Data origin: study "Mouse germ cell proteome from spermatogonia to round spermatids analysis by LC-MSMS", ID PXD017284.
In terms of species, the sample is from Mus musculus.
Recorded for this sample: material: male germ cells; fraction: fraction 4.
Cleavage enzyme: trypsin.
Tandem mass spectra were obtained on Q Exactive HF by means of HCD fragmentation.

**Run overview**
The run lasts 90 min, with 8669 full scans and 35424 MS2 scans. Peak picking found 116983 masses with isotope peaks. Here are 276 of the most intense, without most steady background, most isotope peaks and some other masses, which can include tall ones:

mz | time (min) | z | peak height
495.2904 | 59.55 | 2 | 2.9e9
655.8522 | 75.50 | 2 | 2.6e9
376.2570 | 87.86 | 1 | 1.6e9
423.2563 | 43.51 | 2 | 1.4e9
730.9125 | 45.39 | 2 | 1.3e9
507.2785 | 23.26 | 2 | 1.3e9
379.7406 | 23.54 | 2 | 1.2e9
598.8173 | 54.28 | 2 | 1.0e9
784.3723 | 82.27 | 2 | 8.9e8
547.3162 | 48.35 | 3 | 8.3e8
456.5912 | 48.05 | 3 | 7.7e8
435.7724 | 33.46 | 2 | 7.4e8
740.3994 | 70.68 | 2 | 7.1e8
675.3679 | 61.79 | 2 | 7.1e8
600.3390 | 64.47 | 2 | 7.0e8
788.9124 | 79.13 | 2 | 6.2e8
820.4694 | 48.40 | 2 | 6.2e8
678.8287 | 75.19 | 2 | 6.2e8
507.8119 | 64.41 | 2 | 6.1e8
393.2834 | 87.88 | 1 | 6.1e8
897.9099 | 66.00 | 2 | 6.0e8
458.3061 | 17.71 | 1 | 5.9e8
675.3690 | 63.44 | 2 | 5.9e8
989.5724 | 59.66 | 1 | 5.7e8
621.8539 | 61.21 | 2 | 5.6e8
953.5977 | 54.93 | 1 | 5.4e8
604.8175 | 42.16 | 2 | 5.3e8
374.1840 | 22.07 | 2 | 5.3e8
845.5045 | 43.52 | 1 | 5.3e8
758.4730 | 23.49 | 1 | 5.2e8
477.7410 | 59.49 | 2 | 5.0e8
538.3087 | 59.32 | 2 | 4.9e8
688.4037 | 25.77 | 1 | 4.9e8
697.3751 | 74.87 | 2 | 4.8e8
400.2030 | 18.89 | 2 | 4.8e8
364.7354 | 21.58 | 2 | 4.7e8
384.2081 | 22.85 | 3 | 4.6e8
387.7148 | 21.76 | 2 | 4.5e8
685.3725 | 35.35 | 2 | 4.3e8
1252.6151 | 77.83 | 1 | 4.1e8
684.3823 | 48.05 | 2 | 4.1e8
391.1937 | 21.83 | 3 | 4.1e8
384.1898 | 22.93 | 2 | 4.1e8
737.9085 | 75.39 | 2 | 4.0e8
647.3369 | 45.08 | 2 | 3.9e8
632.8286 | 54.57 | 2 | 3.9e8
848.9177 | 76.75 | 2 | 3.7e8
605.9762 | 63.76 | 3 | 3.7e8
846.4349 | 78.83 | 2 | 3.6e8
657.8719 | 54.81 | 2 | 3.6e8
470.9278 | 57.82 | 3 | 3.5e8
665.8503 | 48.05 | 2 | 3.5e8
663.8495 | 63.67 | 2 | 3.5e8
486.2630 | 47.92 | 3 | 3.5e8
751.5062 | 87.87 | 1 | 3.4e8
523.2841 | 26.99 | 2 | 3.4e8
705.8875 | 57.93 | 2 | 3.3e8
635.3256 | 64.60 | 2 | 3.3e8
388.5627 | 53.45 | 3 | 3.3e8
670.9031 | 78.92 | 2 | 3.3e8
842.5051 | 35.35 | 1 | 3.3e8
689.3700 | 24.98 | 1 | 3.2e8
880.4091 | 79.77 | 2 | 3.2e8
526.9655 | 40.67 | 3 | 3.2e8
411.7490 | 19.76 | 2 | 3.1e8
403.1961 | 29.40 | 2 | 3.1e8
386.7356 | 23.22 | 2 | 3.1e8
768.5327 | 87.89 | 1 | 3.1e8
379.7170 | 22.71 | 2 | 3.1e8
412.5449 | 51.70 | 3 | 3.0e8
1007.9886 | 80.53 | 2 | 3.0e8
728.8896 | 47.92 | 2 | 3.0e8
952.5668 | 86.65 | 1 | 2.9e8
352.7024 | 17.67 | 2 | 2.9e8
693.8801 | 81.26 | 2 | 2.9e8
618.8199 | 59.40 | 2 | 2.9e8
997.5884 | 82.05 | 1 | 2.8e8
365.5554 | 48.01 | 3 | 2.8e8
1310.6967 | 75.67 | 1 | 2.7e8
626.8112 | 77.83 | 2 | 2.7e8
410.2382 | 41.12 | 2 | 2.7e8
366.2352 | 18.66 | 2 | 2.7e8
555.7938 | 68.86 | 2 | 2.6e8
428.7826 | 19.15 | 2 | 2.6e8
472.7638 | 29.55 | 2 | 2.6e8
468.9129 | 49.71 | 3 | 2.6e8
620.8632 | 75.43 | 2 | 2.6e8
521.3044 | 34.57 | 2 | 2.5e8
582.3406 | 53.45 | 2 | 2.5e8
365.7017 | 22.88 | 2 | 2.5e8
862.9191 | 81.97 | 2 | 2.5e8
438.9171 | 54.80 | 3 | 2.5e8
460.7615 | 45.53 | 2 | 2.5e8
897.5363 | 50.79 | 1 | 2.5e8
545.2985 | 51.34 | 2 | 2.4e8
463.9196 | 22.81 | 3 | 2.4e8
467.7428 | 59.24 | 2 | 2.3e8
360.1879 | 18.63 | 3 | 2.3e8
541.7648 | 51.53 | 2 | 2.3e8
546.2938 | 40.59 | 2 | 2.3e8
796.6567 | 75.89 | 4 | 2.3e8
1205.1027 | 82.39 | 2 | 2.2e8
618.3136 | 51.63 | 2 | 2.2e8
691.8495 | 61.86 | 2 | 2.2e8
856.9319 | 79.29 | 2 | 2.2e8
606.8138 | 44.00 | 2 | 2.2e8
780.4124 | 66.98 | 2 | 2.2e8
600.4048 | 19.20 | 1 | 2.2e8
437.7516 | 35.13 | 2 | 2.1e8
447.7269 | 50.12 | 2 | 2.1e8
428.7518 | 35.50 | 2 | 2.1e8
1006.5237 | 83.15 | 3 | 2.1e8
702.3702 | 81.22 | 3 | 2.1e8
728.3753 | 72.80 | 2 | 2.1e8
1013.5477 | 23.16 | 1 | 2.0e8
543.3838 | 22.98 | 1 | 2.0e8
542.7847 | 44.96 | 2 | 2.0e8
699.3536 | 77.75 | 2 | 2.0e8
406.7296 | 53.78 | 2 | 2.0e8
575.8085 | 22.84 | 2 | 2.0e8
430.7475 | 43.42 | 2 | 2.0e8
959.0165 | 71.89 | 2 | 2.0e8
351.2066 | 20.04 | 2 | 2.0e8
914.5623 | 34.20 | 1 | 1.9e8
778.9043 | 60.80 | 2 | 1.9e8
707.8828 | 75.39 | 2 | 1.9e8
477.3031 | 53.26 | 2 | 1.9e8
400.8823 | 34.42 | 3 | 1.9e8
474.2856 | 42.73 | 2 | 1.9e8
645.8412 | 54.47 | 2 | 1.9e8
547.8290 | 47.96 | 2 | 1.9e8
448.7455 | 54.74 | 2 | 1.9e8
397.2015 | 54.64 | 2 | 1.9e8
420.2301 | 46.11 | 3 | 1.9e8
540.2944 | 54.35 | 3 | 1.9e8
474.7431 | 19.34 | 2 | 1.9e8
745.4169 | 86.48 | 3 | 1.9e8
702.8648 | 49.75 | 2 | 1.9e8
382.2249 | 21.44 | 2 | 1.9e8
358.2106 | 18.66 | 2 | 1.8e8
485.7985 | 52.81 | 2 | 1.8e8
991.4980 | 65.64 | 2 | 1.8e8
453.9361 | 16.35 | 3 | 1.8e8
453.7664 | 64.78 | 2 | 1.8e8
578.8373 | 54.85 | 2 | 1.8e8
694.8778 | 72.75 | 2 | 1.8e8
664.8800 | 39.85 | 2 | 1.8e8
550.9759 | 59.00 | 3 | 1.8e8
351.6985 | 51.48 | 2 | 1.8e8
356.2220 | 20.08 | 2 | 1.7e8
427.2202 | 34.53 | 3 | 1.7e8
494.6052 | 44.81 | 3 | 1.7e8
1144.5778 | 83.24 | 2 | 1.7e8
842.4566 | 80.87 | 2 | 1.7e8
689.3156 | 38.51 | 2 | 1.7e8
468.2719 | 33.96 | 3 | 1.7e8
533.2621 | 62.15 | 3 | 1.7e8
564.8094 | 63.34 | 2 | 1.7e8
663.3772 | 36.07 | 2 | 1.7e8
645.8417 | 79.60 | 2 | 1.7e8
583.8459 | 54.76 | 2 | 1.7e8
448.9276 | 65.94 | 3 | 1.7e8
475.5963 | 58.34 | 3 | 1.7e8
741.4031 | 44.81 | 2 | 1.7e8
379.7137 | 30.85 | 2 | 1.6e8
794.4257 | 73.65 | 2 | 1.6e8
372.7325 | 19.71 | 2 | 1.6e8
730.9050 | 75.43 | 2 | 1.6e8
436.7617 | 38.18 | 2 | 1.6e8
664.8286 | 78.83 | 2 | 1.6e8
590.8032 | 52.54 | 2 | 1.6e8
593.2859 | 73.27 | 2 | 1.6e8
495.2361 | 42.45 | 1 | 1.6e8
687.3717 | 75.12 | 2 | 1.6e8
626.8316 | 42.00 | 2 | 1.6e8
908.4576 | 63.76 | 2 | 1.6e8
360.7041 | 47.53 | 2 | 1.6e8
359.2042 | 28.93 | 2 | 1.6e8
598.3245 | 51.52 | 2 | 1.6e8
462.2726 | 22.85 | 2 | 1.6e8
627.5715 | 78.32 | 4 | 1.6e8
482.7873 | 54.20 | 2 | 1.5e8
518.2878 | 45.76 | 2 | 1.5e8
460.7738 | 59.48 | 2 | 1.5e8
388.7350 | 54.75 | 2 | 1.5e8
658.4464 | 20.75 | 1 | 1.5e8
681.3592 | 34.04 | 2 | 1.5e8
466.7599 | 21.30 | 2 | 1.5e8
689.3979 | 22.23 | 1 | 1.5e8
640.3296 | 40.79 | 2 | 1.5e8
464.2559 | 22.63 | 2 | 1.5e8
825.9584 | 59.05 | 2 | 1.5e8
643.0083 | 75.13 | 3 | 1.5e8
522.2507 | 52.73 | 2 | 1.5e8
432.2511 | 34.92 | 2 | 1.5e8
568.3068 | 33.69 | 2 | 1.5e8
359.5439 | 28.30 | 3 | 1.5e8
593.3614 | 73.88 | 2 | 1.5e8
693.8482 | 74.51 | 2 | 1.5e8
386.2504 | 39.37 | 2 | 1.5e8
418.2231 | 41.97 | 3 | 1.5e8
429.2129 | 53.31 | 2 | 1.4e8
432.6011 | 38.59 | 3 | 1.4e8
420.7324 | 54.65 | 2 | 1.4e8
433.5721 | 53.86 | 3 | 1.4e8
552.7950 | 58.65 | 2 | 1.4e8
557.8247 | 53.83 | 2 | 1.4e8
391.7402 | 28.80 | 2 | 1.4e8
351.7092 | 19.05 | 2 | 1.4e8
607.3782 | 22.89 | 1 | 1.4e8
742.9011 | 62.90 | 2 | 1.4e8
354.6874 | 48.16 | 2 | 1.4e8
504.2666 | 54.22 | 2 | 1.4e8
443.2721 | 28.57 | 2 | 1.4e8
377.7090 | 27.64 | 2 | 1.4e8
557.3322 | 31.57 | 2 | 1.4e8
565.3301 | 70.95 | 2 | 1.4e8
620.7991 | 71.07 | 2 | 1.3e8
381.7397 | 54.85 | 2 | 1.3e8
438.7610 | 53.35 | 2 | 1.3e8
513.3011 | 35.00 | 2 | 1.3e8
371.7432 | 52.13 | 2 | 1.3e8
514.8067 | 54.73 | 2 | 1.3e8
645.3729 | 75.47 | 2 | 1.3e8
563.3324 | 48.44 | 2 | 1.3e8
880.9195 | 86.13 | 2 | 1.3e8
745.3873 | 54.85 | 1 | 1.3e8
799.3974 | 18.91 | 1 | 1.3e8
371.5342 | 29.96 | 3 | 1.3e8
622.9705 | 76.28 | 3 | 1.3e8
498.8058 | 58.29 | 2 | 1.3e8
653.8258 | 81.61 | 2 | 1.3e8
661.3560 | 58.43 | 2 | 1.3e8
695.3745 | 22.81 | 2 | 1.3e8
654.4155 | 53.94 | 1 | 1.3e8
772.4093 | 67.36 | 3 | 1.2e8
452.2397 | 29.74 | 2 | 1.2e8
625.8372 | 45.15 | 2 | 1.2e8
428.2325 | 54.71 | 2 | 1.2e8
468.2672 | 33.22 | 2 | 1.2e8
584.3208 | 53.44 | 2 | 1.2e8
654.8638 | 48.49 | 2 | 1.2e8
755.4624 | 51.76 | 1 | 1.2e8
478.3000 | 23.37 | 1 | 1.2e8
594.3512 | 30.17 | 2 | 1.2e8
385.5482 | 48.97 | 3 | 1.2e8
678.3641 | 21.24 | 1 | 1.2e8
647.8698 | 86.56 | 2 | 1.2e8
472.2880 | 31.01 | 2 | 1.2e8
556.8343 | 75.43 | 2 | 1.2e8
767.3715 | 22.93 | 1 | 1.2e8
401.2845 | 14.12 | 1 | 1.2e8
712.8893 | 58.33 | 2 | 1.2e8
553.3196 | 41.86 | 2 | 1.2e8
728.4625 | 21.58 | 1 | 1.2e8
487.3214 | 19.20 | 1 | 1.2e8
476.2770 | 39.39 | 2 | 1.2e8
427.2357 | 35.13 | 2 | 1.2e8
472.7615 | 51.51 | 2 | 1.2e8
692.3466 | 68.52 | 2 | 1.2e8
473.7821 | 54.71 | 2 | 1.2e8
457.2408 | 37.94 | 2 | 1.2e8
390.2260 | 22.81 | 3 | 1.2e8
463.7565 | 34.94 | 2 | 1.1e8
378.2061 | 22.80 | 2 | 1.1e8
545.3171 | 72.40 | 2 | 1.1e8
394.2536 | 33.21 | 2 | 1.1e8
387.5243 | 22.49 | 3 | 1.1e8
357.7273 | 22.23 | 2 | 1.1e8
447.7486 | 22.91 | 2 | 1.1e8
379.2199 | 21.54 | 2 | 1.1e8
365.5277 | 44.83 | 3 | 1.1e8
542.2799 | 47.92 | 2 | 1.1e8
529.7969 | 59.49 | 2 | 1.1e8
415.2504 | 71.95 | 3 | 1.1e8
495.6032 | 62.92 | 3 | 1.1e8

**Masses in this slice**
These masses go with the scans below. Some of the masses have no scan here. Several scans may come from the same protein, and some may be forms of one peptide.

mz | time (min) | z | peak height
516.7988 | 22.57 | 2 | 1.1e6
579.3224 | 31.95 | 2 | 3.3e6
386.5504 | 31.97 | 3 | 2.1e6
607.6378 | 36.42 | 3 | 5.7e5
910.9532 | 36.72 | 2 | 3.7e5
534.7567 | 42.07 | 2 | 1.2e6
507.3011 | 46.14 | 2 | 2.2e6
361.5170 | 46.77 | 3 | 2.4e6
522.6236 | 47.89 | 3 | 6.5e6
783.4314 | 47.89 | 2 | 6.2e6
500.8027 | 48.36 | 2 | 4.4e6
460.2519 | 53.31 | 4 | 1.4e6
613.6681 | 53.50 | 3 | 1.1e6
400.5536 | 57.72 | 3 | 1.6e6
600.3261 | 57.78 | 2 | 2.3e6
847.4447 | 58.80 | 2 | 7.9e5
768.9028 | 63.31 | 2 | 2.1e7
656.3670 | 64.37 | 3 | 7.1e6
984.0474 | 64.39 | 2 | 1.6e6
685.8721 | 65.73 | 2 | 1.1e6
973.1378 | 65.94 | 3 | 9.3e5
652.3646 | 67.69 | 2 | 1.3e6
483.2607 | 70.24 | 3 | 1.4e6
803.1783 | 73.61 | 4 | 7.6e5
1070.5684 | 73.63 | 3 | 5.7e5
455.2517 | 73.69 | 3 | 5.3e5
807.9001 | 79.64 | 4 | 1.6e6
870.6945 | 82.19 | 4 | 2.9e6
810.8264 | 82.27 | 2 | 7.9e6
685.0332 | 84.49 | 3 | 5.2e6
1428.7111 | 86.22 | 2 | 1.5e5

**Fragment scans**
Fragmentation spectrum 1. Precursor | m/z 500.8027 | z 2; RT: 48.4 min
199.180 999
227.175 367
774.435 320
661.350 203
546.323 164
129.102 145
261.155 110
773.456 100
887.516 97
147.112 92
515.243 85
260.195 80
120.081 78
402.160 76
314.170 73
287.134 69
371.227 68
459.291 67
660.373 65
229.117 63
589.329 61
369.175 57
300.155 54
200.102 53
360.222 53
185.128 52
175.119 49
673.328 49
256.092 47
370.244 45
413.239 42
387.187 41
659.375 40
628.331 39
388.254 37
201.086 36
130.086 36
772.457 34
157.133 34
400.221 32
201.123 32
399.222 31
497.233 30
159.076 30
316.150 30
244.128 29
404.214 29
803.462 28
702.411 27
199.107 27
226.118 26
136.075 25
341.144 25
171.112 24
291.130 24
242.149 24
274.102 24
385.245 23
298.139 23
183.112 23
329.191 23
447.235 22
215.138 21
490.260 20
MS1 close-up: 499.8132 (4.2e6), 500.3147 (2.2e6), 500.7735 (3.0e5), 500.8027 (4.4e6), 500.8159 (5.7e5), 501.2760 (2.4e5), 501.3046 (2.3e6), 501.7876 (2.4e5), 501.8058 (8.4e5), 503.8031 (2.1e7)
Interpreted peaks: [(129.10, "y1-H2O"), (130.09, "y1-NH3"), (147.11, "y1"), (159.08, "internal SA"), (199.18, "a2"), (200.10, "internal AQ"), (201.12, "internal LD-CO"), (227.18, "b2"), (229.12, "internal LD"), (242.15, "internal QL"), (256.09, "internal DSA-H2O"), (260.20, "y2"), (274.10, "internal DSA"), (287.13, "internal SAQ"), (298.14, "internal LDS-H2O"), (316.15, "internal LDS"), (370.24, "y3-H2O"), (371.23, "y3-NH3"), (387.19, "internal LDSA"), (388.25, "y3"), (402.16, "internal DSAQ"), (459.29, "y4"), (546.32, "y5"), (661.35, "y6"), (774.44, "y7"), (887.52, "y8")]
Candidate sequences:
* ILLDSAQLK (very strong)
Protein: 1-phosphatidylinositol 3-phosphate 5-kinase (Pikfyve, Q9Z1T6)

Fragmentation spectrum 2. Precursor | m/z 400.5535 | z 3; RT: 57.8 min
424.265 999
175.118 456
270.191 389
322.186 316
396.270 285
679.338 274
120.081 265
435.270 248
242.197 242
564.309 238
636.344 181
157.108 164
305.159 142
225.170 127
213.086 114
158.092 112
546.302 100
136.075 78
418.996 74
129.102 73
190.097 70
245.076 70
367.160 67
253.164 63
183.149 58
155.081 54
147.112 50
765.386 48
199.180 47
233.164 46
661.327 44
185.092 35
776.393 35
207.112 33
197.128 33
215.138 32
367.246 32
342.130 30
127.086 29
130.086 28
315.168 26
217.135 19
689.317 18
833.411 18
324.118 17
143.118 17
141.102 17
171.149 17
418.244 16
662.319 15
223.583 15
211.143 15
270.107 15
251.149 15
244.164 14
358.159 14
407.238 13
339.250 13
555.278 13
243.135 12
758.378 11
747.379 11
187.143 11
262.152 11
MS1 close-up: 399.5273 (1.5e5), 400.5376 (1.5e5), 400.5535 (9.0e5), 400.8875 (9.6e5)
Interpreted peaks: [(120.08, "immonium F"), (127.09, "b2-NH3++"), (155.08, "internal PG"), (157.11, "y1-H2O"), (158.09, "y1-NH3"), (175.12, "y1"), (183.15, "internal LP-CO"), (185.09, "internal PD-CO"), (211.14, "internal LP"), (213.09, "internal PD"), (215.14, "internal EL-CO"), (242.20, "a2"), (243.14, "internal EL"), (245.08, "internal DE"), (253.16, "b2-NH3"), (270.11, "internal GPD"), (270.19, "b2"), (305.16, "y2-NH3"), (322.19, "y2"), (324.12, "internal PDE-H2O"), (339.25, "a3"), (342.13, "internal PDE"), (358.16, "internal DEL"), (367.16, "internal PGPD"), (367.25, "b3"), (396.27, "a4"), (407.24, "b4-NH3"), (418.24, "y3-NH3"), (424.27, "b4"), (435.27, "y3"), (546.30, "y4-H2O"), (564.31, "y4"), (636.34, "b6"), (661.33, "y5-H2O"), (679.34, "y5"), (747.38, "b7-H2O"), (758.38, "y6-H2O"), (765.39, "b7"), (776.39, "y6"), (833.41, "y7")]
Candidate sequences:
* RLPGPDELFR (very strong)
Protein: UPF0690 protein C1orf52 homolog (Q9CWU4)

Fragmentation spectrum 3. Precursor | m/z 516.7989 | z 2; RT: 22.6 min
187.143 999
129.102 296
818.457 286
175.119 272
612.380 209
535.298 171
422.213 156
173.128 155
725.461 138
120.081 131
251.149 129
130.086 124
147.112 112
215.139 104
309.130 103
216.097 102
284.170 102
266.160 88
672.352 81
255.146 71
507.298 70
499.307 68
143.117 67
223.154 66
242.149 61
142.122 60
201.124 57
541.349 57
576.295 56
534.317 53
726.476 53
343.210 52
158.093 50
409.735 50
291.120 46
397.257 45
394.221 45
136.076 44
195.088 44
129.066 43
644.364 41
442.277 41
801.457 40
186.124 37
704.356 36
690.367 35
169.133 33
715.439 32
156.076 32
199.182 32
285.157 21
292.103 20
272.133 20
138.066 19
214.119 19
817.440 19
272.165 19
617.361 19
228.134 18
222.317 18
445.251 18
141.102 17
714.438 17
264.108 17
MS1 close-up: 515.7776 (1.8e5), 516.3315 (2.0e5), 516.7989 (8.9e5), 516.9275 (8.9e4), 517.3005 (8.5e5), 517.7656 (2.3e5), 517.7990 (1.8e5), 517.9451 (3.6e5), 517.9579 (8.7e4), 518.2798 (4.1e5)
Interpreted peaks: [(129.10, "y1-H2O"), (130.09, "y1-NH3"), (147.11, "y1"), (187.14, "a2"), (215.14, "b2"), (266.16, "y2-H2O"), (272.17, "b3"), (284.17, "y2"), (285.16, "internal IGN"), (397.26, "y3"), (409.74, "y7++"), (422.21, "internal GNLH"), (534.32, "y4"), (818.46, "y7")]
Candidate sequences:
* TIGNLHLHK (very strong)
Protein: Pantothenate kinase 3 (Pank3, Q8R2W9)

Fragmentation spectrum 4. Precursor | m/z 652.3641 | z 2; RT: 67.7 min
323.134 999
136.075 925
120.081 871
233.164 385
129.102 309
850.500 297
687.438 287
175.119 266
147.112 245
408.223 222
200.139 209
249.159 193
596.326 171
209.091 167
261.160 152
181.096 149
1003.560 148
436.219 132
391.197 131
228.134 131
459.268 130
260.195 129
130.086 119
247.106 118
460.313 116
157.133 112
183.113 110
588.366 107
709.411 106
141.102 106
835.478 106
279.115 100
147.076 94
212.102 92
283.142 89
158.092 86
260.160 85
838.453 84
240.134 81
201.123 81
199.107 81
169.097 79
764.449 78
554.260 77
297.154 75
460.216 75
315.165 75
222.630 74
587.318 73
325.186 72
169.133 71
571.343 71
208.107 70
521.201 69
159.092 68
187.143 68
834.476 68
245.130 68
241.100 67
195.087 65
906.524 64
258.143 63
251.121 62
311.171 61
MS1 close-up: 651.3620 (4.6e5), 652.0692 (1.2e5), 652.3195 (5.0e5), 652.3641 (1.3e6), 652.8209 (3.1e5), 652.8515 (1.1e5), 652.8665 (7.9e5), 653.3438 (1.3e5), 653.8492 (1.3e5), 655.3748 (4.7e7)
Interpreted peaks: [(129.10, "y1-H2O"), (130.09, "y1-NH3"), (136.08, "immonium Y"), (147.11, "y1"), (199.11, "a2"), (209.09, "b2-H2O"), (260.20, "y2"), (297.15, "internal VQS-H2O"), (315.17, "internal VQS"), (323.13, "b3-H2O"), (325.19, "internal PNL"), (391.20, "internal NLY"), (436.22, "b4-H2O"), (460.31, "y4"), (571.34, "y5-NH3"), (587.32, "internal PNLYV"), (588.37, "y5"), (687.44, "y6"), (850.50, "y7")]
Candidate sequences:
* EPNLYVQSILK (very strong)
Protein: Ral GTPase-activating protein subunit beta (Ralgapb, Q8BQZ4)

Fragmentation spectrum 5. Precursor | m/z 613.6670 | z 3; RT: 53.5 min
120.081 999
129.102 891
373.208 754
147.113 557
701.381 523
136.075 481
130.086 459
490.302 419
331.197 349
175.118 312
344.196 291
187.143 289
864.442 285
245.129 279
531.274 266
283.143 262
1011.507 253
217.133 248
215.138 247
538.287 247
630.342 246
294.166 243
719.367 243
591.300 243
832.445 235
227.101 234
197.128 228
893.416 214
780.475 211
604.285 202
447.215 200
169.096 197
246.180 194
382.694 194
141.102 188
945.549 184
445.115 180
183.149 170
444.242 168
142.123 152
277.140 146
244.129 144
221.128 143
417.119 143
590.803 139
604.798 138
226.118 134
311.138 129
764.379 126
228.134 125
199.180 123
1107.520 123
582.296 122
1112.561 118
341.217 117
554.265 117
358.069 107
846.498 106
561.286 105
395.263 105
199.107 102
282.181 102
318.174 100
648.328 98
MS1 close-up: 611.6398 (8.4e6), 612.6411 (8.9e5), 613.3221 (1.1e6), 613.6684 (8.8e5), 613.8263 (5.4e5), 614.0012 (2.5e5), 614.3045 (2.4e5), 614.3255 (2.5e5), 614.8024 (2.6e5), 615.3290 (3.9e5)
Interpreted peaks: [(120.08, "immonium F"), (129.10, "y1-H2O"), (130.09, "y1-NH3"), (147.11, "y1"), (197.13, "y3++"), (246.18, "y2"), (277.14, "b2-NH3"), (294.17, "b2"), (318.17, "b5++"), (344.20, "internal PFV"), (373.21, "b3-H2O"), (382.69, "b6++"), (447.22, "b7++"), (490.30, "y4"), (538.29, "b4"), (554.27, "b9++"), (764.38, "b6"), (846.50, "y7"), (893.42, "b7"), (1107.52, "b9")]
Candidate sequences:
* HRPFPEEVDKIPFVK as its M+1 isotope (very strong)
Protein: Ral GTPase-activating protein subunit beta (Ralgapb, Q8BQZ4)

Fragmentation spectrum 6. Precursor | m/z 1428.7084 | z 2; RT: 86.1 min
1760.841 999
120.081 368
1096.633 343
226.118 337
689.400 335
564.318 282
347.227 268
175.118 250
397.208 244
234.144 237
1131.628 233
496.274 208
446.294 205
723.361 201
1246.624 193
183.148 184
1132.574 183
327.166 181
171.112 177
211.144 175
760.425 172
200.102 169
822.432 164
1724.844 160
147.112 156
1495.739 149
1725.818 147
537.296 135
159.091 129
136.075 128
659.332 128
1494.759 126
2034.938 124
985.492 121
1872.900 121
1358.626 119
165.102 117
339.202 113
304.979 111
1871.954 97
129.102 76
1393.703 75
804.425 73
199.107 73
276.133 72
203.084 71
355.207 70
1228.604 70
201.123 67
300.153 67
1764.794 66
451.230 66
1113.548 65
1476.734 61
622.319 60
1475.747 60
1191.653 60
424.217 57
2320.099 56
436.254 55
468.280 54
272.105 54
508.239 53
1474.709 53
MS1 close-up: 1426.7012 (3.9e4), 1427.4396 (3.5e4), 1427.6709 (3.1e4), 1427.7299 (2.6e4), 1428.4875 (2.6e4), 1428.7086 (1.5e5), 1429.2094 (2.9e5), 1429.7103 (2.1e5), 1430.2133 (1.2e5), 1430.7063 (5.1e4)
Interpreted peaks: [(120.08, "immonium F"), (129.10, "y1-H2O"), (136.08, "immonium Y"), (147.11, "y1"), (159.09, "immonium W"), (171.11, "a2"), (183.15, "internal PI-CO"), (199.11, "b2"), (201.12, "internal LS"), (211.14, "internal PI"), (226.12, "internal PQ"), (234.14, "y2"), (300.15, "internal IGE"), (327.17, "b3"), (339.20, "internal QPI"), (347.23, "y3"), (397.21, "internal PIGE"), (424.22, "b4"), (436.25, "internal PQPI"), (446.29, "y4"), (496.27, "internal PIGEV"), (537.30, "b5"), (622.32, "internal PQPIGE"), (689.40, "y6"), (723.36, "b7"), (760.43, "y7"), (804.43, "b8-H2O"), (822.43, "b8"), (985.49, "b9"), (1131.63, "y11"), (1132.57, "b10"), (1246.62, "y12"), (1393.70, "y13"), (1476.73, "y14-H2O"), (1494.76, "y14"), (1724.84, "y16"), (1725.82, "b15"), (1871.95, "y17"), (2320.10, "y21")]
Candidate sequences:
* TPQPIGEVYFTETFDSGNLAGWVLSK (very strong)
Protein: Calmegin (Clgn, P52194)

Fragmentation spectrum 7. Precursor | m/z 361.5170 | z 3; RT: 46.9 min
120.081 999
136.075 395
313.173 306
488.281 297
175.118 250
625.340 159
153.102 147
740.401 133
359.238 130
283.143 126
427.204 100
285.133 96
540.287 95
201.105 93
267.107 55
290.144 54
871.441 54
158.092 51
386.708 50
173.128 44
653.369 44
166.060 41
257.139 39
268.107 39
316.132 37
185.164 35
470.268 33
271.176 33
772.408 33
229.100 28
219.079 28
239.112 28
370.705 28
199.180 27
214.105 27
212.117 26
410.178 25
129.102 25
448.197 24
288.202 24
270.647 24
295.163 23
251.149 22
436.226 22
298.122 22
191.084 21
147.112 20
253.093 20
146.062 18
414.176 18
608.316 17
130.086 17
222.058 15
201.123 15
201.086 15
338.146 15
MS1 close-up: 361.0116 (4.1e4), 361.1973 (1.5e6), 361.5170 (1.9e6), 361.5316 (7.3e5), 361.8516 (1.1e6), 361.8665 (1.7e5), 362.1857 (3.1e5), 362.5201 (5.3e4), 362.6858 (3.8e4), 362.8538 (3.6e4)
Interpreted peaks: [(120.08, "immonium F"), (136.08, "immonium Y"), (158.09, "y1-NH3"), (175.12, "y1"), (201.09, "internal EA"), (239.11, "internal HE-CO"), (257.14, "internal FH-CO"), (267.11, "internal HE"), (271.18, "y2-NH3"), (283.14, "a2"), (285.13, "internal FH"), (288.20, "y2"), (313.17, "y5++"), (338.15, "internal HEA"), (359.24, "y3"), (386.71, "y6++"), (414.18, "internal FHE"), (448.20, "internal YFH"), (470.27, "y4-H2O"), (488.28, "y4"), (608.32, "y5-NH3"), (625.34, "y5"), (772.41, "y6")]
Candidate sequences:
* FYFHEALR (very strong)
Protein: Telomeric repeat-binding factor 2 (Terf2, O35144)
Probable second peptide in the scan: LPMSLLHDR (3+), giving y2 290.14, y3 427.20, y4 540.29, y5 653.37, y6 740.40, y7 871.44

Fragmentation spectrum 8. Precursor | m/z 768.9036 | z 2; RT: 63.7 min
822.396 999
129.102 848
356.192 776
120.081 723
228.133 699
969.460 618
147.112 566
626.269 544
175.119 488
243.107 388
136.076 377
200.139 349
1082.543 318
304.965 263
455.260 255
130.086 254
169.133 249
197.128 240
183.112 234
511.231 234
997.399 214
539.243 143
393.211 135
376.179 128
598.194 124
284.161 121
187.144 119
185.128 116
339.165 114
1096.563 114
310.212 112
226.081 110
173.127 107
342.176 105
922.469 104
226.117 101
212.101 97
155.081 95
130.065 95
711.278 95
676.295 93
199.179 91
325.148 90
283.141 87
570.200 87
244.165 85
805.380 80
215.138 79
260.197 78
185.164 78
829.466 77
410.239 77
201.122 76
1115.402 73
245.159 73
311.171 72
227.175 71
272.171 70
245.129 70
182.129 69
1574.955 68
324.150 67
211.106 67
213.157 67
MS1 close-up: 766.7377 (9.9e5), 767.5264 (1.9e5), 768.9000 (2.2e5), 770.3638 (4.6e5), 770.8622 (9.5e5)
Interpreted peaks: [(120.08, "immonium F"), (129.10, "y1-H2O"), (130.09, "y1-NH3"), (136.08, "immonium Y"), (147.11, "y1"), (169.13, "internal PV-CO"), (185.16, "internal VI-CO"), (197.13, "internal PV"), (200.14, "a2"), (211.11, "b2-NH3"), (213.16, "internal VI"), (228.13, "b2"), (243.11, "internal NQ"), (245.13, "internal FP"), (284.16, "internal PVS"), (339.17, "b3-NH3"), (342.18, "internal NQV"), (356.19, "b3"), (376.18, "y3"), (455.26, "b4"), (539.24, "y4"), (626.27, "y5"), (676.30, "internal PVSYND"), (805.38, "y7-NH3"), (822.40, "y7"), (969.46, "y8"), (1082.54, "y9")]
Candidate sequences:
* LNQVIFPVSYNDK (very strong)
Protein: N-alpha-acetyltransferase 50 (Naa50, Q6PGB6)

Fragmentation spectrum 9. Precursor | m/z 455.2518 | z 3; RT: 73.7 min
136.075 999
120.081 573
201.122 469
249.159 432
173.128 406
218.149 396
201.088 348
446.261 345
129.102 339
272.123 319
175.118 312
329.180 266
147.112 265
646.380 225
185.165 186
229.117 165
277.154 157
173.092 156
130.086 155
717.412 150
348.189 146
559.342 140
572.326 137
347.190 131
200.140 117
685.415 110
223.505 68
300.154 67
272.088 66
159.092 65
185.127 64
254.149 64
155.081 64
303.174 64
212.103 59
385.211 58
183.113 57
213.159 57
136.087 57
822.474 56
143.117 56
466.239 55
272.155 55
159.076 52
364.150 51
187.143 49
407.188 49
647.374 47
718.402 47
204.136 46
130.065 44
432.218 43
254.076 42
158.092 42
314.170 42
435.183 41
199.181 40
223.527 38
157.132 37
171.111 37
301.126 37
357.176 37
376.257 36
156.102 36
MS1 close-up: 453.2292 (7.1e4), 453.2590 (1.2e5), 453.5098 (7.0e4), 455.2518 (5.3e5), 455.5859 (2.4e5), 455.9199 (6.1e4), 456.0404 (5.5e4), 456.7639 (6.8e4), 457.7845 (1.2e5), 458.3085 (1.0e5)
Interpreted peaks: [(129.10, "y1-H2O"), (130.09, "y1-NH3"), (136.08, "immonium Y"), (143.12, "internal AV-CO"), (147.11, "y1"), (157.13, "internal IA-CO"), (159.08, "internal AS"), (171.11, "internal AV"), (173.09, "internal AE-CO"), (185.13, "internal IA"), (185.17, "internal IV-CO"), (200.14, "y2-H2O"), (201.09, "internal AE"), (201.12, "y2-NH3"), (213.16, "internal IV"), (218.15, "y2"), (229.12, "internal VE"), (249.16, "a2"), (272.12, "internal AEA"), (277.15, "b2"), (300.15, "internal EAV"), (314.17, "internal IAE"), (329.18, "y3-H2O"), (347.19, "y3"), (348.19, "b3"), (446.26, "y4"), (559.34, "y5"), (646.38, "y6"), (717.41, "y7")]
Candidate sequences:
* YIAEAVASIVEAK (very strong)
Protein: Regulator of nonsense transcripts 2 (Upf2, A2AT37)

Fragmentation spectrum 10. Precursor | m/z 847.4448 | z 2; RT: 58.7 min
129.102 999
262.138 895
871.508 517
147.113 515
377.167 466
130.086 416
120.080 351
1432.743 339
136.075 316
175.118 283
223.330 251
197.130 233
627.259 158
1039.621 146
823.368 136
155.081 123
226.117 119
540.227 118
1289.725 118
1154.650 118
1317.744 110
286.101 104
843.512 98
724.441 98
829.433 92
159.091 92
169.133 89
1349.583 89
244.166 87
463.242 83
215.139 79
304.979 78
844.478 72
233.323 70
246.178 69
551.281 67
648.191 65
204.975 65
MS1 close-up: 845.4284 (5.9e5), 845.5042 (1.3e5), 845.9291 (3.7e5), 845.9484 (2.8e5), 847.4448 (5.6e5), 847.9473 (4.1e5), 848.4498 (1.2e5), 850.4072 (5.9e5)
Interpreted peaks: [(120.08, "immonium F"), (129.10, "y1-H2O"), (130.09, "y1-NH3"), (136.08, "immonium Y"), (147.11, "y1"), (262.14, "y2"), (377.17, "y3"), (540.23, "y4"), (627.26, "y5"), (724.44, "b6"), (823.37, "y7"), (843.51, "a7"), (871.51, "b7"), (1154.65, "b10"), (1289.73, "a11"), (1317.74, "b11"), (1432.74, "b12")]
Candidate sequences:
* RLNQVIFPVSYN[+0.9840]DK (very strong)
Protein: N-alpha-acetyltransferase 50 (Naa50, Q6PGB6)

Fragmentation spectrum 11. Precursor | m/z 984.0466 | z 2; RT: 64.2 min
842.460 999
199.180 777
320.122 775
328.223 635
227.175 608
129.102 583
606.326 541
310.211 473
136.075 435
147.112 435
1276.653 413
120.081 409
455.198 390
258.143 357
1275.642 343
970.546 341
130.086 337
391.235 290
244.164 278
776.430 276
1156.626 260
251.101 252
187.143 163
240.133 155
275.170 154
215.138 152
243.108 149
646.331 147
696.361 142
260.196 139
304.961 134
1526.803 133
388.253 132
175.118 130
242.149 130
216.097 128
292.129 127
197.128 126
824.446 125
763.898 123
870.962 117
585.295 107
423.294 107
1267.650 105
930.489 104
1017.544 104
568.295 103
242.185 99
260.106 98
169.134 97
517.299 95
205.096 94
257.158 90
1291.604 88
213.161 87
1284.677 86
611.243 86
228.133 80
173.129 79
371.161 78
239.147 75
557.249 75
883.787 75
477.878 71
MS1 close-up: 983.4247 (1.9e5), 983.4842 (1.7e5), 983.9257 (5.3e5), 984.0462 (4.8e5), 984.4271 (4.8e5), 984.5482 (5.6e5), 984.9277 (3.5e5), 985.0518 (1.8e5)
Interpreted peaks: [(129.10, "y1-H2O"), (130.09, "y1-NH3"), (147.11, "y1"), (169.13, "internal PV-CO"), (187.14, "internal IT-CO"), (197.13, "internal PV"), (199.18, "a2"), (215.14, "internal IT"), (227.18, "b2"), (228.13, "internal IN"), (242.15, "internal LQ"), (243.11, "internal NQ"), (257.16, "y2-H2O"), (258.14, "y2-NH3"), (275.17, "y2"), (310.21, "b3-H2O"), (328.22, "b3"), (388.25, "y3"), (423.29, "b4-H2O"), (517.30, "y4"), (568.30, "internal PVEEL"), (646.33, "y5"), (763.90, "y12++"), (824.45, "y7-H2O"), (842.46, "y7"), (870.96, "y14++"), (970.55, "y8"), (1156.63, "y9"), (1267.65, "y10-NH3"), (1284.68, "y10"), (1526.80, "y12")]
Candidate sequences:
* LITINQQWKPVEELQK (very strong)
Protein: Normal mucosa of esophagus-specific gene 1 protein (Nmes1, Q810Q5)

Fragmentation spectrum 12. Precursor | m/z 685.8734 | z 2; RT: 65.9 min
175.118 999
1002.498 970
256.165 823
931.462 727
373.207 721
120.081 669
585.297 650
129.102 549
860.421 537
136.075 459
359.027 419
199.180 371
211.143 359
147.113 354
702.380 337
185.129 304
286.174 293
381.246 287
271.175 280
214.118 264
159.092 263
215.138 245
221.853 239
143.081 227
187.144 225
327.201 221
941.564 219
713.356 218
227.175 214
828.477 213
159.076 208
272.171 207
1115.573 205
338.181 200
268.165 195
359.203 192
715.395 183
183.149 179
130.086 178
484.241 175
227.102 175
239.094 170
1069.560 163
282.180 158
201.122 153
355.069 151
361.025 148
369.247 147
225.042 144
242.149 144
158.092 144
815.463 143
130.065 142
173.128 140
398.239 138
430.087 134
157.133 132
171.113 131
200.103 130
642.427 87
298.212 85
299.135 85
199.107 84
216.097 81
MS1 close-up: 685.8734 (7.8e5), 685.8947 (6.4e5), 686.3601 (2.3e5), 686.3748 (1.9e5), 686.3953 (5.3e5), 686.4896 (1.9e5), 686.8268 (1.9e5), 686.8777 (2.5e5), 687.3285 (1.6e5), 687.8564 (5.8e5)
Interpreted peaks: [(120.08, "immonium F"), (143.08, "b2"), (158.09, "y1-NH3"), (175.12, "y1"), (256.17, "b3"), (272.17, "y2"), (298.21, "internal ALL"), (359.20, "y3"), (369.25, "b4"), (585.30, "y5"), (713.36, "y6"), (860.42, "y7"), (931.46, "y8"), (1002.50, "y9"), (1115.57, "y10")]
Candidate sequences:
* AALLAAFQPESPR (very strong)
Protein: Protein DOP1B (Dop1b, Q3UHQ6)

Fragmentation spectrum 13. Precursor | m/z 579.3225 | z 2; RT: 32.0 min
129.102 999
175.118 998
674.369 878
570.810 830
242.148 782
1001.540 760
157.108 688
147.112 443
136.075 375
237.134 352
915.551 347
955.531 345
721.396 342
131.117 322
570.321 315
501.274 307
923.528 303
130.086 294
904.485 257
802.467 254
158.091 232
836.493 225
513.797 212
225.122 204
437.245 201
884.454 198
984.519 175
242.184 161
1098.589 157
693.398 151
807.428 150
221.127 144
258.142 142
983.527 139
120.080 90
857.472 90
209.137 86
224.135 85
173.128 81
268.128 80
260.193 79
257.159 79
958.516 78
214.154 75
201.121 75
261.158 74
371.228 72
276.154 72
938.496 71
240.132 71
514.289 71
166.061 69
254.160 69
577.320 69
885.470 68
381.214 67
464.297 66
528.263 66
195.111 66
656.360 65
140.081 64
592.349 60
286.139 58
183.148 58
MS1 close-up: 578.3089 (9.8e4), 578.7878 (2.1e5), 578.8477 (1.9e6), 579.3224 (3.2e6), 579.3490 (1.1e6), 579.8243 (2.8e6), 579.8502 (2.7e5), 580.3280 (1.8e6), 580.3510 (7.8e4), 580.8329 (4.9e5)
Interpreted peaks: [(136.08, "immonium Y"), (157.11, "y1-H2O"), (158.09, "y1-NH3"), (175.12, "y1"), (195.11, "internal PP"), (224.14, "b4-NH3++"), (237.13, "b2-NH3"), (254.16, "b2"), (257.16, "y2-NH3"), (437.25, "y3"), (464.30, "b4"), (501.27, "y8++"), (570.32, "precursor-H2O++"), (570.81, "precursor-NH3++"), (592.35, "b5"), (693.40, "a6"), (721.40, "b6"), (807.43, "y6"), (884.45, "b7"), (904.49, "y7"), (955.53, "a8"), (983.53, "b8"), (984.52, "y8-NH3"), (1001.54, "y8")]
Candidate sequences:
* RPPLQEYVR (very strong)
Protein: Regulator of nonsense transcripts 2 (Upf2, A2AT37)
Probable second peptide in the scan: IQLKPTSIEK (2+), giving y1 147.11, b2 242.15, y2 276.15, y5 577.32, y6 674.37, y7 802.47, y8 915.55

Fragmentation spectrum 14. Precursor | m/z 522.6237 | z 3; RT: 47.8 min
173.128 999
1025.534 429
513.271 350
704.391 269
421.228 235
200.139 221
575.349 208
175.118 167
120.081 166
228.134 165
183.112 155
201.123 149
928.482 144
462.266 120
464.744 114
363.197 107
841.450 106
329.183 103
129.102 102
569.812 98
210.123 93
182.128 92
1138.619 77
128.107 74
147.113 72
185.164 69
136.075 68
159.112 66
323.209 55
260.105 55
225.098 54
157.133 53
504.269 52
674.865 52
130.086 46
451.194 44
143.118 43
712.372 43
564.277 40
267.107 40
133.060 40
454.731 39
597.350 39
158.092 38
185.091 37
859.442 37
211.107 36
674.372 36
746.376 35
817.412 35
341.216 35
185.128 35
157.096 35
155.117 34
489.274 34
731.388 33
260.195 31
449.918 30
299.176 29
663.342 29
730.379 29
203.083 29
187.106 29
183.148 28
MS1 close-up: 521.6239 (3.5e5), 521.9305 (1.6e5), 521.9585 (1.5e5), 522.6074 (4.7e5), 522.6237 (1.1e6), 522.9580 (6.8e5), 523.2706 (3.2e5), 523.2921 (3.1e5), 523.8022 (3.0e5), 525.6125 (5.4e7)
Interpreted peaks: [(157.10, "internal PS-CO"), (158.09, "y1-NH3"), (159.11, "internal VS-CO"), (173.13, "a2"), (175.12, "y1"), (183.11, "b2-H2O"), (185.09, "internal PS"), (187.11, "internal VS"), (200.14, "internal QV-CO"), (201.12, "b2"), (225.10, "internal SH"), (228.13, "internal QV"), (267.11, "internal HE"), (329.18, "b3"), (341.22, "internal IQV"), (363.20, "y3"), (421.23, "y7++"), (451.19, "internal PSHE"), (462.27, "y4"), (464.74, "y8++"), (504.27, "y9-H2O++"), (513.27, "y9++"), (564.28, "internal PSHEL"), (569.81, "y10++"), (575.35, "y5"), (663.34, "internal PSHELV"), (674.37, "y12-H2O++"), (674.87, "y12-NH3++"), (704.39, "y6"), (841.45, "y7"), (928.48, "y8"), (1025.53, "y9"), (1138.62, "y10")]
Candidate sequences:
* SIQVLPSHELVSTR (very strong)
Protein: 1-phosphatidylinositol 3-phosphate 5-kinase (Pikfyve, Q9Z1T6)

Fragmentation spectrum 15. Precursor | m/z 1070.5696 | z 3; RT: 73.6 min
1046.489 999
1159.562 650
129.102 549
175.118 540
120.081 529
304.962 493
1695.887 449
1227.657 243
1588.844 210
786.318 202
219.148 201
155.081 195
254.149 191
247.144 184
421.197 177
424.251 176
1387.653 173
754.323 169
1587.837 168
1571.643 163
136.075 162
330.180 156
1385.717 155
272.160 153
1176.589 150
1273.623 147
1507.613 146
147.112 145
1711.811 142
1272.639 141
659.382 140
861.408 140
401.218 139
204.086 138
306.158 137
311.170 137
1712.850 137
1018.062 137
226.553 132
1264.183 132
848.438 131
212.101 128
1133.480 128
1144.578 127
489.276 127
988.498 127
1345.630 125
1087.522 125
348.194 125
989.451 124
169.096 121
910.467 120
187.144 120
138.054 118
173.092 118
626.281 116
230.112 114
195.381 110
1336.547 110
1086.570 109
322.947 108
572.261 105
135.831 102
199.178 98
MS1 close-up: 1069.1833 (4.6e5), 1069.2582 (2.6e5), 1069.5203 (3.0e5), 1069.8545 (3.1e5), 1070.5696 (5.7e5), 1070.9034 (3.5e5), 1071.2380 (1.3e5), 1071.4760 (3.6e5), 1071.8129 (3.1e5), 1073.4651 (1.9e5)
Interpreted peaks: [(175.12, "y1"), (212.10, "internal PGG"), (254.15, "b3-H2O"), (272.16, "b3"), (311.17, "b4-H2O"), (421.20, "internal PWH"), (424.25, "internal PGGVL"), (489.28, "y5"), (572.26, "b6"), (848.44, "y17++"), (861.41, "y8"), (989.45, "y9"), (1046.49, "y10"), (1159.56, "y11"), (1176.59, "b11"), (1227.66, "y23++"), (1272.64, "y12"), (1273.62, "b12"), (1385.72, "y13"), (1695.89, "y17")]
Candidate sequences:
* LGTGENLAPWHPIKPGGVLILGQEQDTVGGR (strong)
Protein: Neuronal pentraxin-2 (Nptx2, O70340)

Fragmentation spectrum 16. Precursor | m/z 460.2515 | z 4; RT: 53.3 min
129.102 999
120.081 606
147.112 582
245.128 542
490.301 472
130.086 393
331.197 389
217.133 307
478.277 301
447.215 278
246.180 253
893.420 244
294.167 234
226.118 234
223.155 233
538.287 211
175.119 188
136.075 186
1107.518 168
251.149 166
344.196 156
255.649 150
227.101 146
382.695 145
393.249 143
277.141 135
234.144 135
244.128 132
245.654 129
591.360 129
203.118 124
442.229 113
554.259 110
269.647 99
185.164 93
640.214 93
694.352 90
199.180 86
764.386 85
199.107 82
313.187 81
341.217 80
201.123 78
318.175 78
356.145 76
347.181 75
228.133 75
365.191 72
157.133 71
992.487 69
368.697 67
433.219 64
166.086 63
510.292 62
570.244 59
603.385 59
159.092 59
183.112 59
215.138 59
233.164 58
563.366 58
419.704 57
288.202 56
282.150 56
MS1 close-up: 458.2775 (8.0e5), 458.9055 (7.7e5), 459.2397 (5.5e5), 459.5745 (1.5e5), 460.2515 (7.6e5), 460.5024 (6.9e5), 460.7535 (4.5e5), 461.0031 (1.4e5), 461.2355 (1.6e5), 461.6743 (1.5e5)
Interpreted peaks: [(120.08, "immonium F"), (129.10, "y1-H2O"), (130.09, "y1-NH3"), (147.11, "y1"), (199.11, "internal PE-CO"), (217.13, "internal PF-CO"), (227.10, "internal PE"), (244.13, "internal DK"), (245.13, "internal PF"), (245.65, "y4++"), (246.18, "y2"), (269.65, "b4++"), (277.14, "b2-NH3"), (294.17, "b2"), (318.18, "b5++"), (344.20, "internal PFV"), (356.15, "internal PEE"), (382.70, "b6++"), (393.25, "y3"), (447.22, "b7++"), (490.30, "y4"), (510.29, "a4"), (538.29, "b4"), (554.26, "b9++"), (603.39, "y5"), (764.39, "b6"), (893.42, "b7"), (992.49, "b8"), (1107.52, "b9")]
Candidate sequences:
* HRPFPEEVDKIPFVK (very strong)
Protein: Ral GTPase-activating protein subunit beta (Ralgapb, Q8BQZ4)

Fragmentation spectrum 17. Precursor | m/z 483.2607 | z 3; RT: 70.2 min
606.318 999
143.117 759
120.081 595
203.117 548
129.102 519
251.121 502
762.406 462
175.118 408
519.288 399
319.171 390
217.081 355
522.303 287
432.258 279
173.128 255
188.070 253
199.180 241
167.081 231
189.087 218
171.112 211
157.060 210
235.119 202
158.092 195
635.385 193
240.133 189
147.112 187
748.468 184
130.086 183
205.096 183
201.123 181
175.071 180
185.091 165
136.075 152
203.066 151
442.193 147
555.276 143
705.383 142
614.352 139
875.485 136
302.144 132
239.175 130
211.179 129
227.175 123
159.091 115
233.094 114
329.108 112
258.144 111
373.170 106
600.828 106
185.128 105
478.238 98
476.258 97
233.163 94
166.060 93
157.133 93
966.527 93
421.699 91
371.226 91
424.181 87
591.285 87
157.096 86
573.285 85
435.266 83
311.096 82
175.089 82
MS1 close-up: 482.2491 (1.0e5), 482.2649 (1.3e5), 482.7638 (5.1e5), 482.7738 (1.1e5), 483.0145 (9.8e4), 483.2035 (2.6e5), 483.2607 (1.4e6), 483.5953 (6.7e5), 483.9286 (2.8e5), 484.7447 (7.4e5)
Interpreted peaks: [(158.09, "y1-NH3"), (175.07, "a2"), (175.12, "y1"), (203.07, "b2"), (240.13, "internal GSL-H2O"), (258.14, "internal GSL"), (302.14, "y3-NH3"), (319.17, "y3"), (329.11, "b4-H2O"), (371.23, "internal GSLL"), (373.17, "internal DGSL"), (432.26, "y4"), (442.19, "b5-H2O"), (519.29, "y5"), (555.28, "b6-H2O"), (573.29, "b6"), (606.32, "y6"), (614.35, "y13-H2O++"), (705.38, "y7"), (762.41, "y8"), (875.49, "y9")]
Candidate sequences:
* SDGSLLLGVSSLSGR (very strong)
Protein: Methylosome protein WDR77 (Wdr77, Q99J09)

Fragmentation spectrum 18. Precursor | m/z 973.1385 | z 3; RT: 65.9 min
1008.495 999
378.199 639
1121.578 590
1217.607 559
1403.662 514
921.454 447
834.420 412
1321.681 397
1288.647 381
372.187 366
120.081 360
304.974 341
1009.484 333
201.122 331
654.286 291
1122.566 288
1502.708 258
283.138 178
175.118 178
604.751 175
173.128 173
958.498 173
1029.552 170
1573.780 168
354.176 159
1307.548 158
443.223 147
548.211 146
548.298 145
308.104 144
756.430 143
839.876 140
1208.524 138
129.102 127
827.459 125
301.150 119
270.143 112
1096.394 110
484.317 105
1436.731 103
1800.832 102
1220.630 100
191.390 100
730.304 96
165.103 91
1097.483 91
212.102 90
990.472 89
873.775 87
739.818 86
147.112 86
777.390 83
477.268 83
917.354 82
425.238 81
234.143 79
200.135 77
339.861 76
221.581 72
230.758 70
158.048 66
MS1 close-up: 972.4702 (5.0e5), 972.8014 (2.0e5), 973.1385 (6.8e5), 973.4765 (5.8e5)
Interpreted peaks: [(120.08, "immonium F"), (129.10, "y1-H2O"), (147.11, "y1"), (173.13, "internal TV-CO"), (201.12, "internal TV"), (234.14, "y2"), (283.14, "internal TQA-H2O"), (301.15, "internal TQA"), (308.10, "b2"), (378.20, "y4"), (477.27, "y5"), (548.21, "b8++"), (548.30, "y6"), (604.75, "b9++"), (654.29, "b10++"), (739.82, "b12-NH3++"), (777.39, "y8"), (834.42, "y9"), (839.88, "b14-NH3++"), (921.45, "y10"), (990.47, "y11-H2O"), (1008.50, "y11"), (1121.58, "y12"), (1208.52, "b9"), (1220.63, "y13"), (1307.55, "b10"), (1321.68, "y14")]
Candidate sequences:
* FC[+57.0215]KYEHDDIVSTVTVLSSGTQAVSGSK as its M+2 isotope (very strong)
Protein: Methylosome protein WDR77 (Wdr77, Q99J09)

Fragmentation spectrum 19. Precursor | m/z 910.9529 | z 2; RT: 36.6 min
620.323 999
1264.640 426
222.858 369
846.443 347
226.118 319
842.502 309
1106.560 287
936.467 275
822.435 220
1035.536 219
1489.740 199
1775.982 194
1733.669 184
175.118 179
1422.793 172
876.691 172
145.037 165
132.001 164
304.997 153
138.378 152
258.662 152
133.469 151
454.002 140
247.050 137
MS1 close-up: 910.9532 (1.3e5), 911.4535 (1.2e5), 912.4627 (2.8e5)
Interpreted peaks: [(175.12, "y1"), (226.12, "internal PQ"), (620.32, "y5"), (822.44, "y7"), (936.47, "y8"), (1035.54, "y9"), (1106.56, "y10"), (1264.64, "y12"), (1489.74, "y14")]
Candidate sequences:
* LSMPQSAAVNTTPPHNR (very strong)
Protein: Ral GTPase-activating protein subunit beta (Ralgapb, Q8BQZ4)

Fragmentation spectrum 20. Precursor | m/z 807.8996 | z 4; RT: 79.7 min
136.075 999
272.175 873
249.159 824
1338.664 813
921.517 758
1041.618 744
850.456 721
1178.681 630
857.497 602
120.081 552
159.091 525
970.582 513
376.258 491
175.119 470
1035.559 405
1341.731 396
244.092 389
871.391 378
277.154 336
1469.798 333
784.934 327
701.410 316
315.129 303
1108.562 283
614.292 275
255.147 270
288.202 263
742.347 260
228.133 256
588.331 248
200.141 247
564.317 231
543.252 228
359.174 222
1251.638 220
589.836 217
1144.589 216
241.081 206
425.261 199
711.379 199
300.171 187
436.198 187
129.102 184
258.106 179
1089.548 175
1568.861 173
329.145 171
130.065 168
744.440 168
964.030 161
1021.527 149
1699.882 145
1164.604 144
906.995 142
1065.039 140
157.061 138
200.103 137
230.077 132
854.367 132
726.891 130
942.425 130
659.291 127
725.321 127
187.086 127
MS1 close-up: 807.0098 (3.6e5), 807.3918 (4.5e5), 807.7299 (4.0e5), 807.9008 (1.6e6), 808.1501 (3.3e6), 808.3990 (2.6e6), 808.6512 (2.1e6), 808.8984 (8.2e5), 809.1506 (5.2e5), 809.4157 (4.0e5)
Interpreted peaks: [(136.08, "immonium Y"), (159.09, "immonium W"), (175.12, "y1"), (200.10, "internal AQ"), (200.14, "internal IN-CO"), (228.13, "internal IN"), (230.08, "internal DN"), (244.09, "internal NE"), (249.16, "internal LY-CO"), (258.11, "internal QE"), (272.18, "a2"), (277.15, "internal LY"), (288.20, "y2"), (300.17, "b2"), (315.13, "internal NEA"), (329.15, "internal EAQ"), (359.17, "internal NIM"), (425.26, "y3"), (543.25, "b4"), (588.33, "y4"), (589.84, "y10++"), (614.29, "b5"), (701.41, "y5"), (725.32, "b6-NH3"), (726.89, "y12-NH3++"), (742.35, "b6"), (784.93, "y13++"), (850.46, "y14++"), (854.37, "b7-NH3"), (857.50, "y7"), (871.39, "b7"), (907.00, "y15++"), (942.43, "b8"), (964.03, "y16++"), (970.58, "y8"), (1021.53, "y17++"), (1041.62, "y9"), (1065.04, "y18++"), (1108.56, "y19++"), (1178.68, "y10"), (1341.73, "y11"), (1469.80, "y12"), (1568.86, "y13"), (1699.88, "y14")]
Candidate sequences:
* WINEAQEAASSDNIMVQYHALGVLYHLR (very strong)
Protein: Coatomer subunit gamma-2 (Copg2, Q9QXK3)

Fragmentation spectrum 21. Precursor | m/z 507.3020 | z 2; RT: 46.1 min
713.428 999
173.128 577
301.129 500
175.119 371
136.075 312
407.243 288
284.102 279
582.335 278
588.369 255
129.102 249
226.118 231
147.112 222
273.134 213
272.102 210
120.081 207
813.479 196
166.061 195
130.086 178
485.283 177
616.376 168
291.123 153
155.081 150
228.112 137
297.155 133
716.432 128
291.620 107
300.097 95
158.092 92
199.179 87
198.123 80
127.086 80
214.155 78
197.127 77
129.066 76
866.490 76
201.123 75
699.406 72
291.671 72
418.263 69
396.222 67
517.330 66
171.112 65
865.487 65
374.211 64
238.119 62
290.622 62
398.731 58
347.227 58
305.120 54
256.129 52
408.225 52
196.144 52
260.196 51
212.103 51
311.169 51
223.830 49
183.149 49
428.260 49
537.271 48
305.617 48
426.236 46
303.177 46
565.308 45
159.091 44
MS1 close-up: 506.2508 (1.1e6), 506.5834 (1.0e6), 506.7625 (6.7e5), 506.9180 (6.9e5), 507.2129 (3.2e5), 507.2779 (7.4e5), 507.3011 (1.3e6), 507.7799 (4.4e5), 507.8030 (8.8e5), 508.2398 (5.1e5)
Interpreted peaks: [(129.10, "y1-H2O"), (130.09, "y1-NH3"), (147.11, "y1"), (173.13, "a2"), (201.12, "b2"), (260.20, "y2"), (297.16, "internal PQA"), (347.23, "y3"), (396.22, "internal PQAV"), (398.73, "y8-NH3++"), (407.24, "y8++"), (408.23, "b4-H2O"), (418.26, "y4"), (426.24, "b4"), (517.33, "y5"), (588.37, "y6"), (699.41, "y7-NH3"), (716.43, "y7"), (813.48, "y8")]
Candidate sequences:
* SIPQAVASLK (very strong)
Protein: 1-phosphatidylinositol 3-phosphate 5-kinase (Pikfyve, Q9Z1T6)

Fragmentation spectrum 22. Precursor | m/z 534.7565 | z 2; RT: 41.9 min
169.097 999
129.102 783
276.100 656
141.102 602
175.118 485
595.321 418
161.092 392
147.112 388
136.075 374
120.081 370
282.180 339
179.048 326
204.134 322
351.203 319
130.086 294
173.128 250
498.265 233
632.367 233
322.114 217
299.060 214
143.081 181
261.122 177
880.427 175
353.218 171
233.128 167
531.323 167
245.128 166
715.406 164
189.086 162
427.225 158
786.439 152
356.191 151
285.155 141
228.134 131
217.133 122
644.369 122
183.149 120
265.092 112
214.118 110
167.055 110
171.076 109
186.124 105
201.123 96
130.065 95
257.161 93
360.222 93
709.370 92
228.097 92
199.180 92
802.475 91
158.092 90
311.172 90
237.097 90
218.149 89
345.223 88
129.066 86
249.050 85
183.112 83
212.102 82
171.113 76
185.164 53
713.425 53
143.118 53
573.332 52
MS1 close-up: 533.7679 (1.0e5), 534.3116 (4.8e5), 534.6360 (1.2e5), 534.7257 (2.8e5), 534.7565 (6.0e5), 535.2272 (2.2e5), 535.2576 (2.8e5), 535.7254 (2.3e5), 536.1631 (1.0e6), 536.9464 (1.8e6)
Interpreted peaks: [(120.08, "immonium F"), (129.10, "y1-H2O"), (130.09, "y1-NH3"), (147.11, "y1"), (161.09, "a2"), (171.08, "b2-H2O"), (186.12, "y2-H2O"), (189.09, "b2"), (204.13, "y2"), (228.10, "b3-H2O"), (351.20, "y3"), (498.27, "y4"), (595.32, "y5"), (709.37, "y6"), (880.43, "y8")]
Candidate sequences:
* TSGNNPFFGK (very strong)
Protein: Protein DOP1B (Dop1b, Q3UHQ6)

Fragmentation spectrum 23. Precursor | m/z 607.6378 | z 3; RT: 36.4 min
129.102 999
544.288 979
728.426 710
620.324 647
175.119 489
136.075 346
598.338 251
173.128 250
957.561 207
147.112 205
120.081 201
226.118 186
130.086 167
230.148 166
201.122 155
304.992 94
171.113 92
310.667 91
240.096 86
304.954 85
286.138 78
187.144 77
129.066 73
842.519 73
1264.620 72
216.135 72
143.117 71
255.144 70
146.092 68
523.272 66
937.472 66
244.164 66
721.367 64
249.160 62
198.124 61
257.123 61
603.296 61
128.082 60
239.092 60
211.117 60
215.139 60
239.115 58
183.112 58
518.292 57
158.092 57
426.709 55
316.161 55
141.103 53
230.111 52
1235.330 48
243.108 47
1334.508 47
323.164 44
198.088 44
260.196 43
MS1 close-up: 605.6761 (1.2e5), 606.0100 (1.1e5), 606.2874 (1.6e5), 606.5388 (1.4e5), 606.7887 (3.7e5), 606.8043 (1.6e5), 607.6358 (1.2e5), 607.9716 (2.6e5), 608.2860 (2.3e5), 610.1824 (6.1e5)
Same neutral mass as scan 19, in a different charge state and at about the same time. Recurring here: scan 19's y1, y5 and y12.
Interpreted peaks: [(158.09, "y1-NH3"), (173.13, "a2"), (175.12, "y1"), (183.11, "b2-H2O"), (201.12, "b2"), (230.11, "internal SAA"), (310.67, "y5++"), (523.27, "y4"), (603.30, "y5-NH3"), (620.32, "y5"), (721.37, "y6"), (1264.62, "y12")]
Candidate sequences:
* LSMPQSAAVNTTPPHNR (strong)
Protein: Ral GTPase-activating protein subunit beta (Ralgapb, Q8BQZ4)

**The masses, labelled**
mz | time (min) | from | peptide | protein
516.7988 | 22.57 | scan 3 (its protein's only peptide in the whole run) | TIGNLHLHK | Pank3 (rests on one peptide)
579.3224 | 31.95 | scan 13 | RPPLQEYVR | Upf2
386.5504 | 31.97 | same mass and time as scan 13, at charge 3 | RPPLQEYVR | Upf2
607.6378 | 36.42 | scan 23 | LSMPQSAAVNTTPPHNR | Ralgapb
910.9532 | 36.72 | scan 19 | LSMPQSAAVNTTPPHNR | Ralgapb
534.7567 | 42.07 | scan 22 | TSGNNPFFGK | Dop1b
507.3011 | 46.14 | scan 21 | SIPQAVASLK | Pikfyve
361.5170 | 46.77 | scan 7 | FYFHEALR | Terf2
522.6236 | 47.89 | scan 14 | SIQVLPSHELVSTR | Pikfyve
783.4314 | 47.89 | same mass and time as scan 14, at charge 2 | SIQVLPSHELVSTR | Pikfyve
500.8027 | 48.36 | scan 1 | ILLDSAQLK | Pikfyve
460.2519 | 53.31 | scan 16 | HRPFPEEVDKIPFVK | Ralgapb
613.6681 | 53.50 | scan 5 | HRPFPEEVDKIPFVK as its M+1 isotope | Ralgapb
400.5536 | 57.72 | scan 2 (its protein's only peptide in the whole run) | RLPGPDELFR | UPF0690 protein C1orf52 homolog (Q9CWU4) (rests on one peptide)
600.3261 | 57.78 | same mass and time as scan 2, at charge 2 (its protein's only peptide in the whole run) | RLPGPDELFR | UPF0690 protein C1orf52 homolog (Q9CWU4) (rests on one peptide)
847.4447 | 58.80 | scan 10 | RLNQVIFPVSYN[+0.9840]DK | Naa50
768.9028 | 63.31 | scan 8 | LNQVIFPVSYNDK | Naa50
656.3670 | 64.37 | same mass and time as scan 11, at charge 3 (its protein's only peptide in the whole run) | LITINQQWKPVEELQK | Nmes1 (rests on one peptide)
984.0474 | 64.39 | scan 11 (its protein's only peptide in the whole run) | LITINQQWKPVEELQK | Nmes1 (rests on one peptide)
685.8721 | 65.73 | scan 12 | AALLAAFQPESPR | Dop1b
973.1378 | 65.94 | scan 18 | FC[+57.0215]KYEHDDIVSTVTVLSSGTQAVSGSK as its M+2 isotope | Wdr77
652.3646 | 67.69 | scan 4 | EPNLYVQSILK | Ralgapb
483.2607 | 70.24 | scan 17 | SDGSLLLGVSSLSGR | Wdr77
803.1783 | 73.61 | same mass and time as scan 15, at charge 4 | LGTGENLAPWHPIKPGGVLILGQEQDTVGGR | Nptx2
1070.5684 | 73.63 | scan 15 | LGTGENLAPWHPIKPGGVLILGQEQDTVGGR | Nptx2
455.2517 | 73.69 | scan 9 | YIAEAVASIVEAK | Upf2
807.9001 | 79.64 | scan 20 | WINEAQEAASSDNIMVQYHALGVLYHLR | Copg2
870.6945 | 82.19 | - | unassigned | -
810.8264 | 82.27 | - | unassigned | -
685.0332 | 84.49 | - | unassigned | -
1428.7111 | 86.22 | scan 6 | TPQPIGEVYFTETFDSGNLAGWVLSK | Clgn

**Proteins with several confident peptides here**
- Scans 1, 14 and 21: 3 peptides of 1-phosphatidylinositol 3-phosphate 5-kinase (Pikfyve, Q9Z1T6). These scans cover residues 348-356, 945-954 and 1123-1136 of its 2097 residues.
- Scans 4, 5, 16, 19 and 23: 3 peptides of Ral GTPase-activating protein subunit beta (Ralgapb, Q8BQZ4). These scans cover residues 111-121, 368-384 and 1014-1028 of its 1484 residues.
- Scans 8 and 10: 2 peptides of N-alpha-acetyltransferase 50 (Naa50, Q6PGB6). These scans cover residues 21-34 of its 169 residues.
- Scans 9 and 13: 2 peptides of Regulator of nonsense transcripts 2 (Upf2, A2AT37). These scans cover residues 200-212 and 766-774 of its 1269 residues.
- Scans 12 and 22: 2 peptides of Protein DOP1B (Dop1b, Q3UHQ6). These scans cover residues 838-847 and 1157-1169 of its 2295 residues.
- Scans 17 and 18: 2 peptides of Methylosome protein WDR77 (Wdr77, Q99J09). These scans cover residues 38-52 and 119-145 of its 342 residues.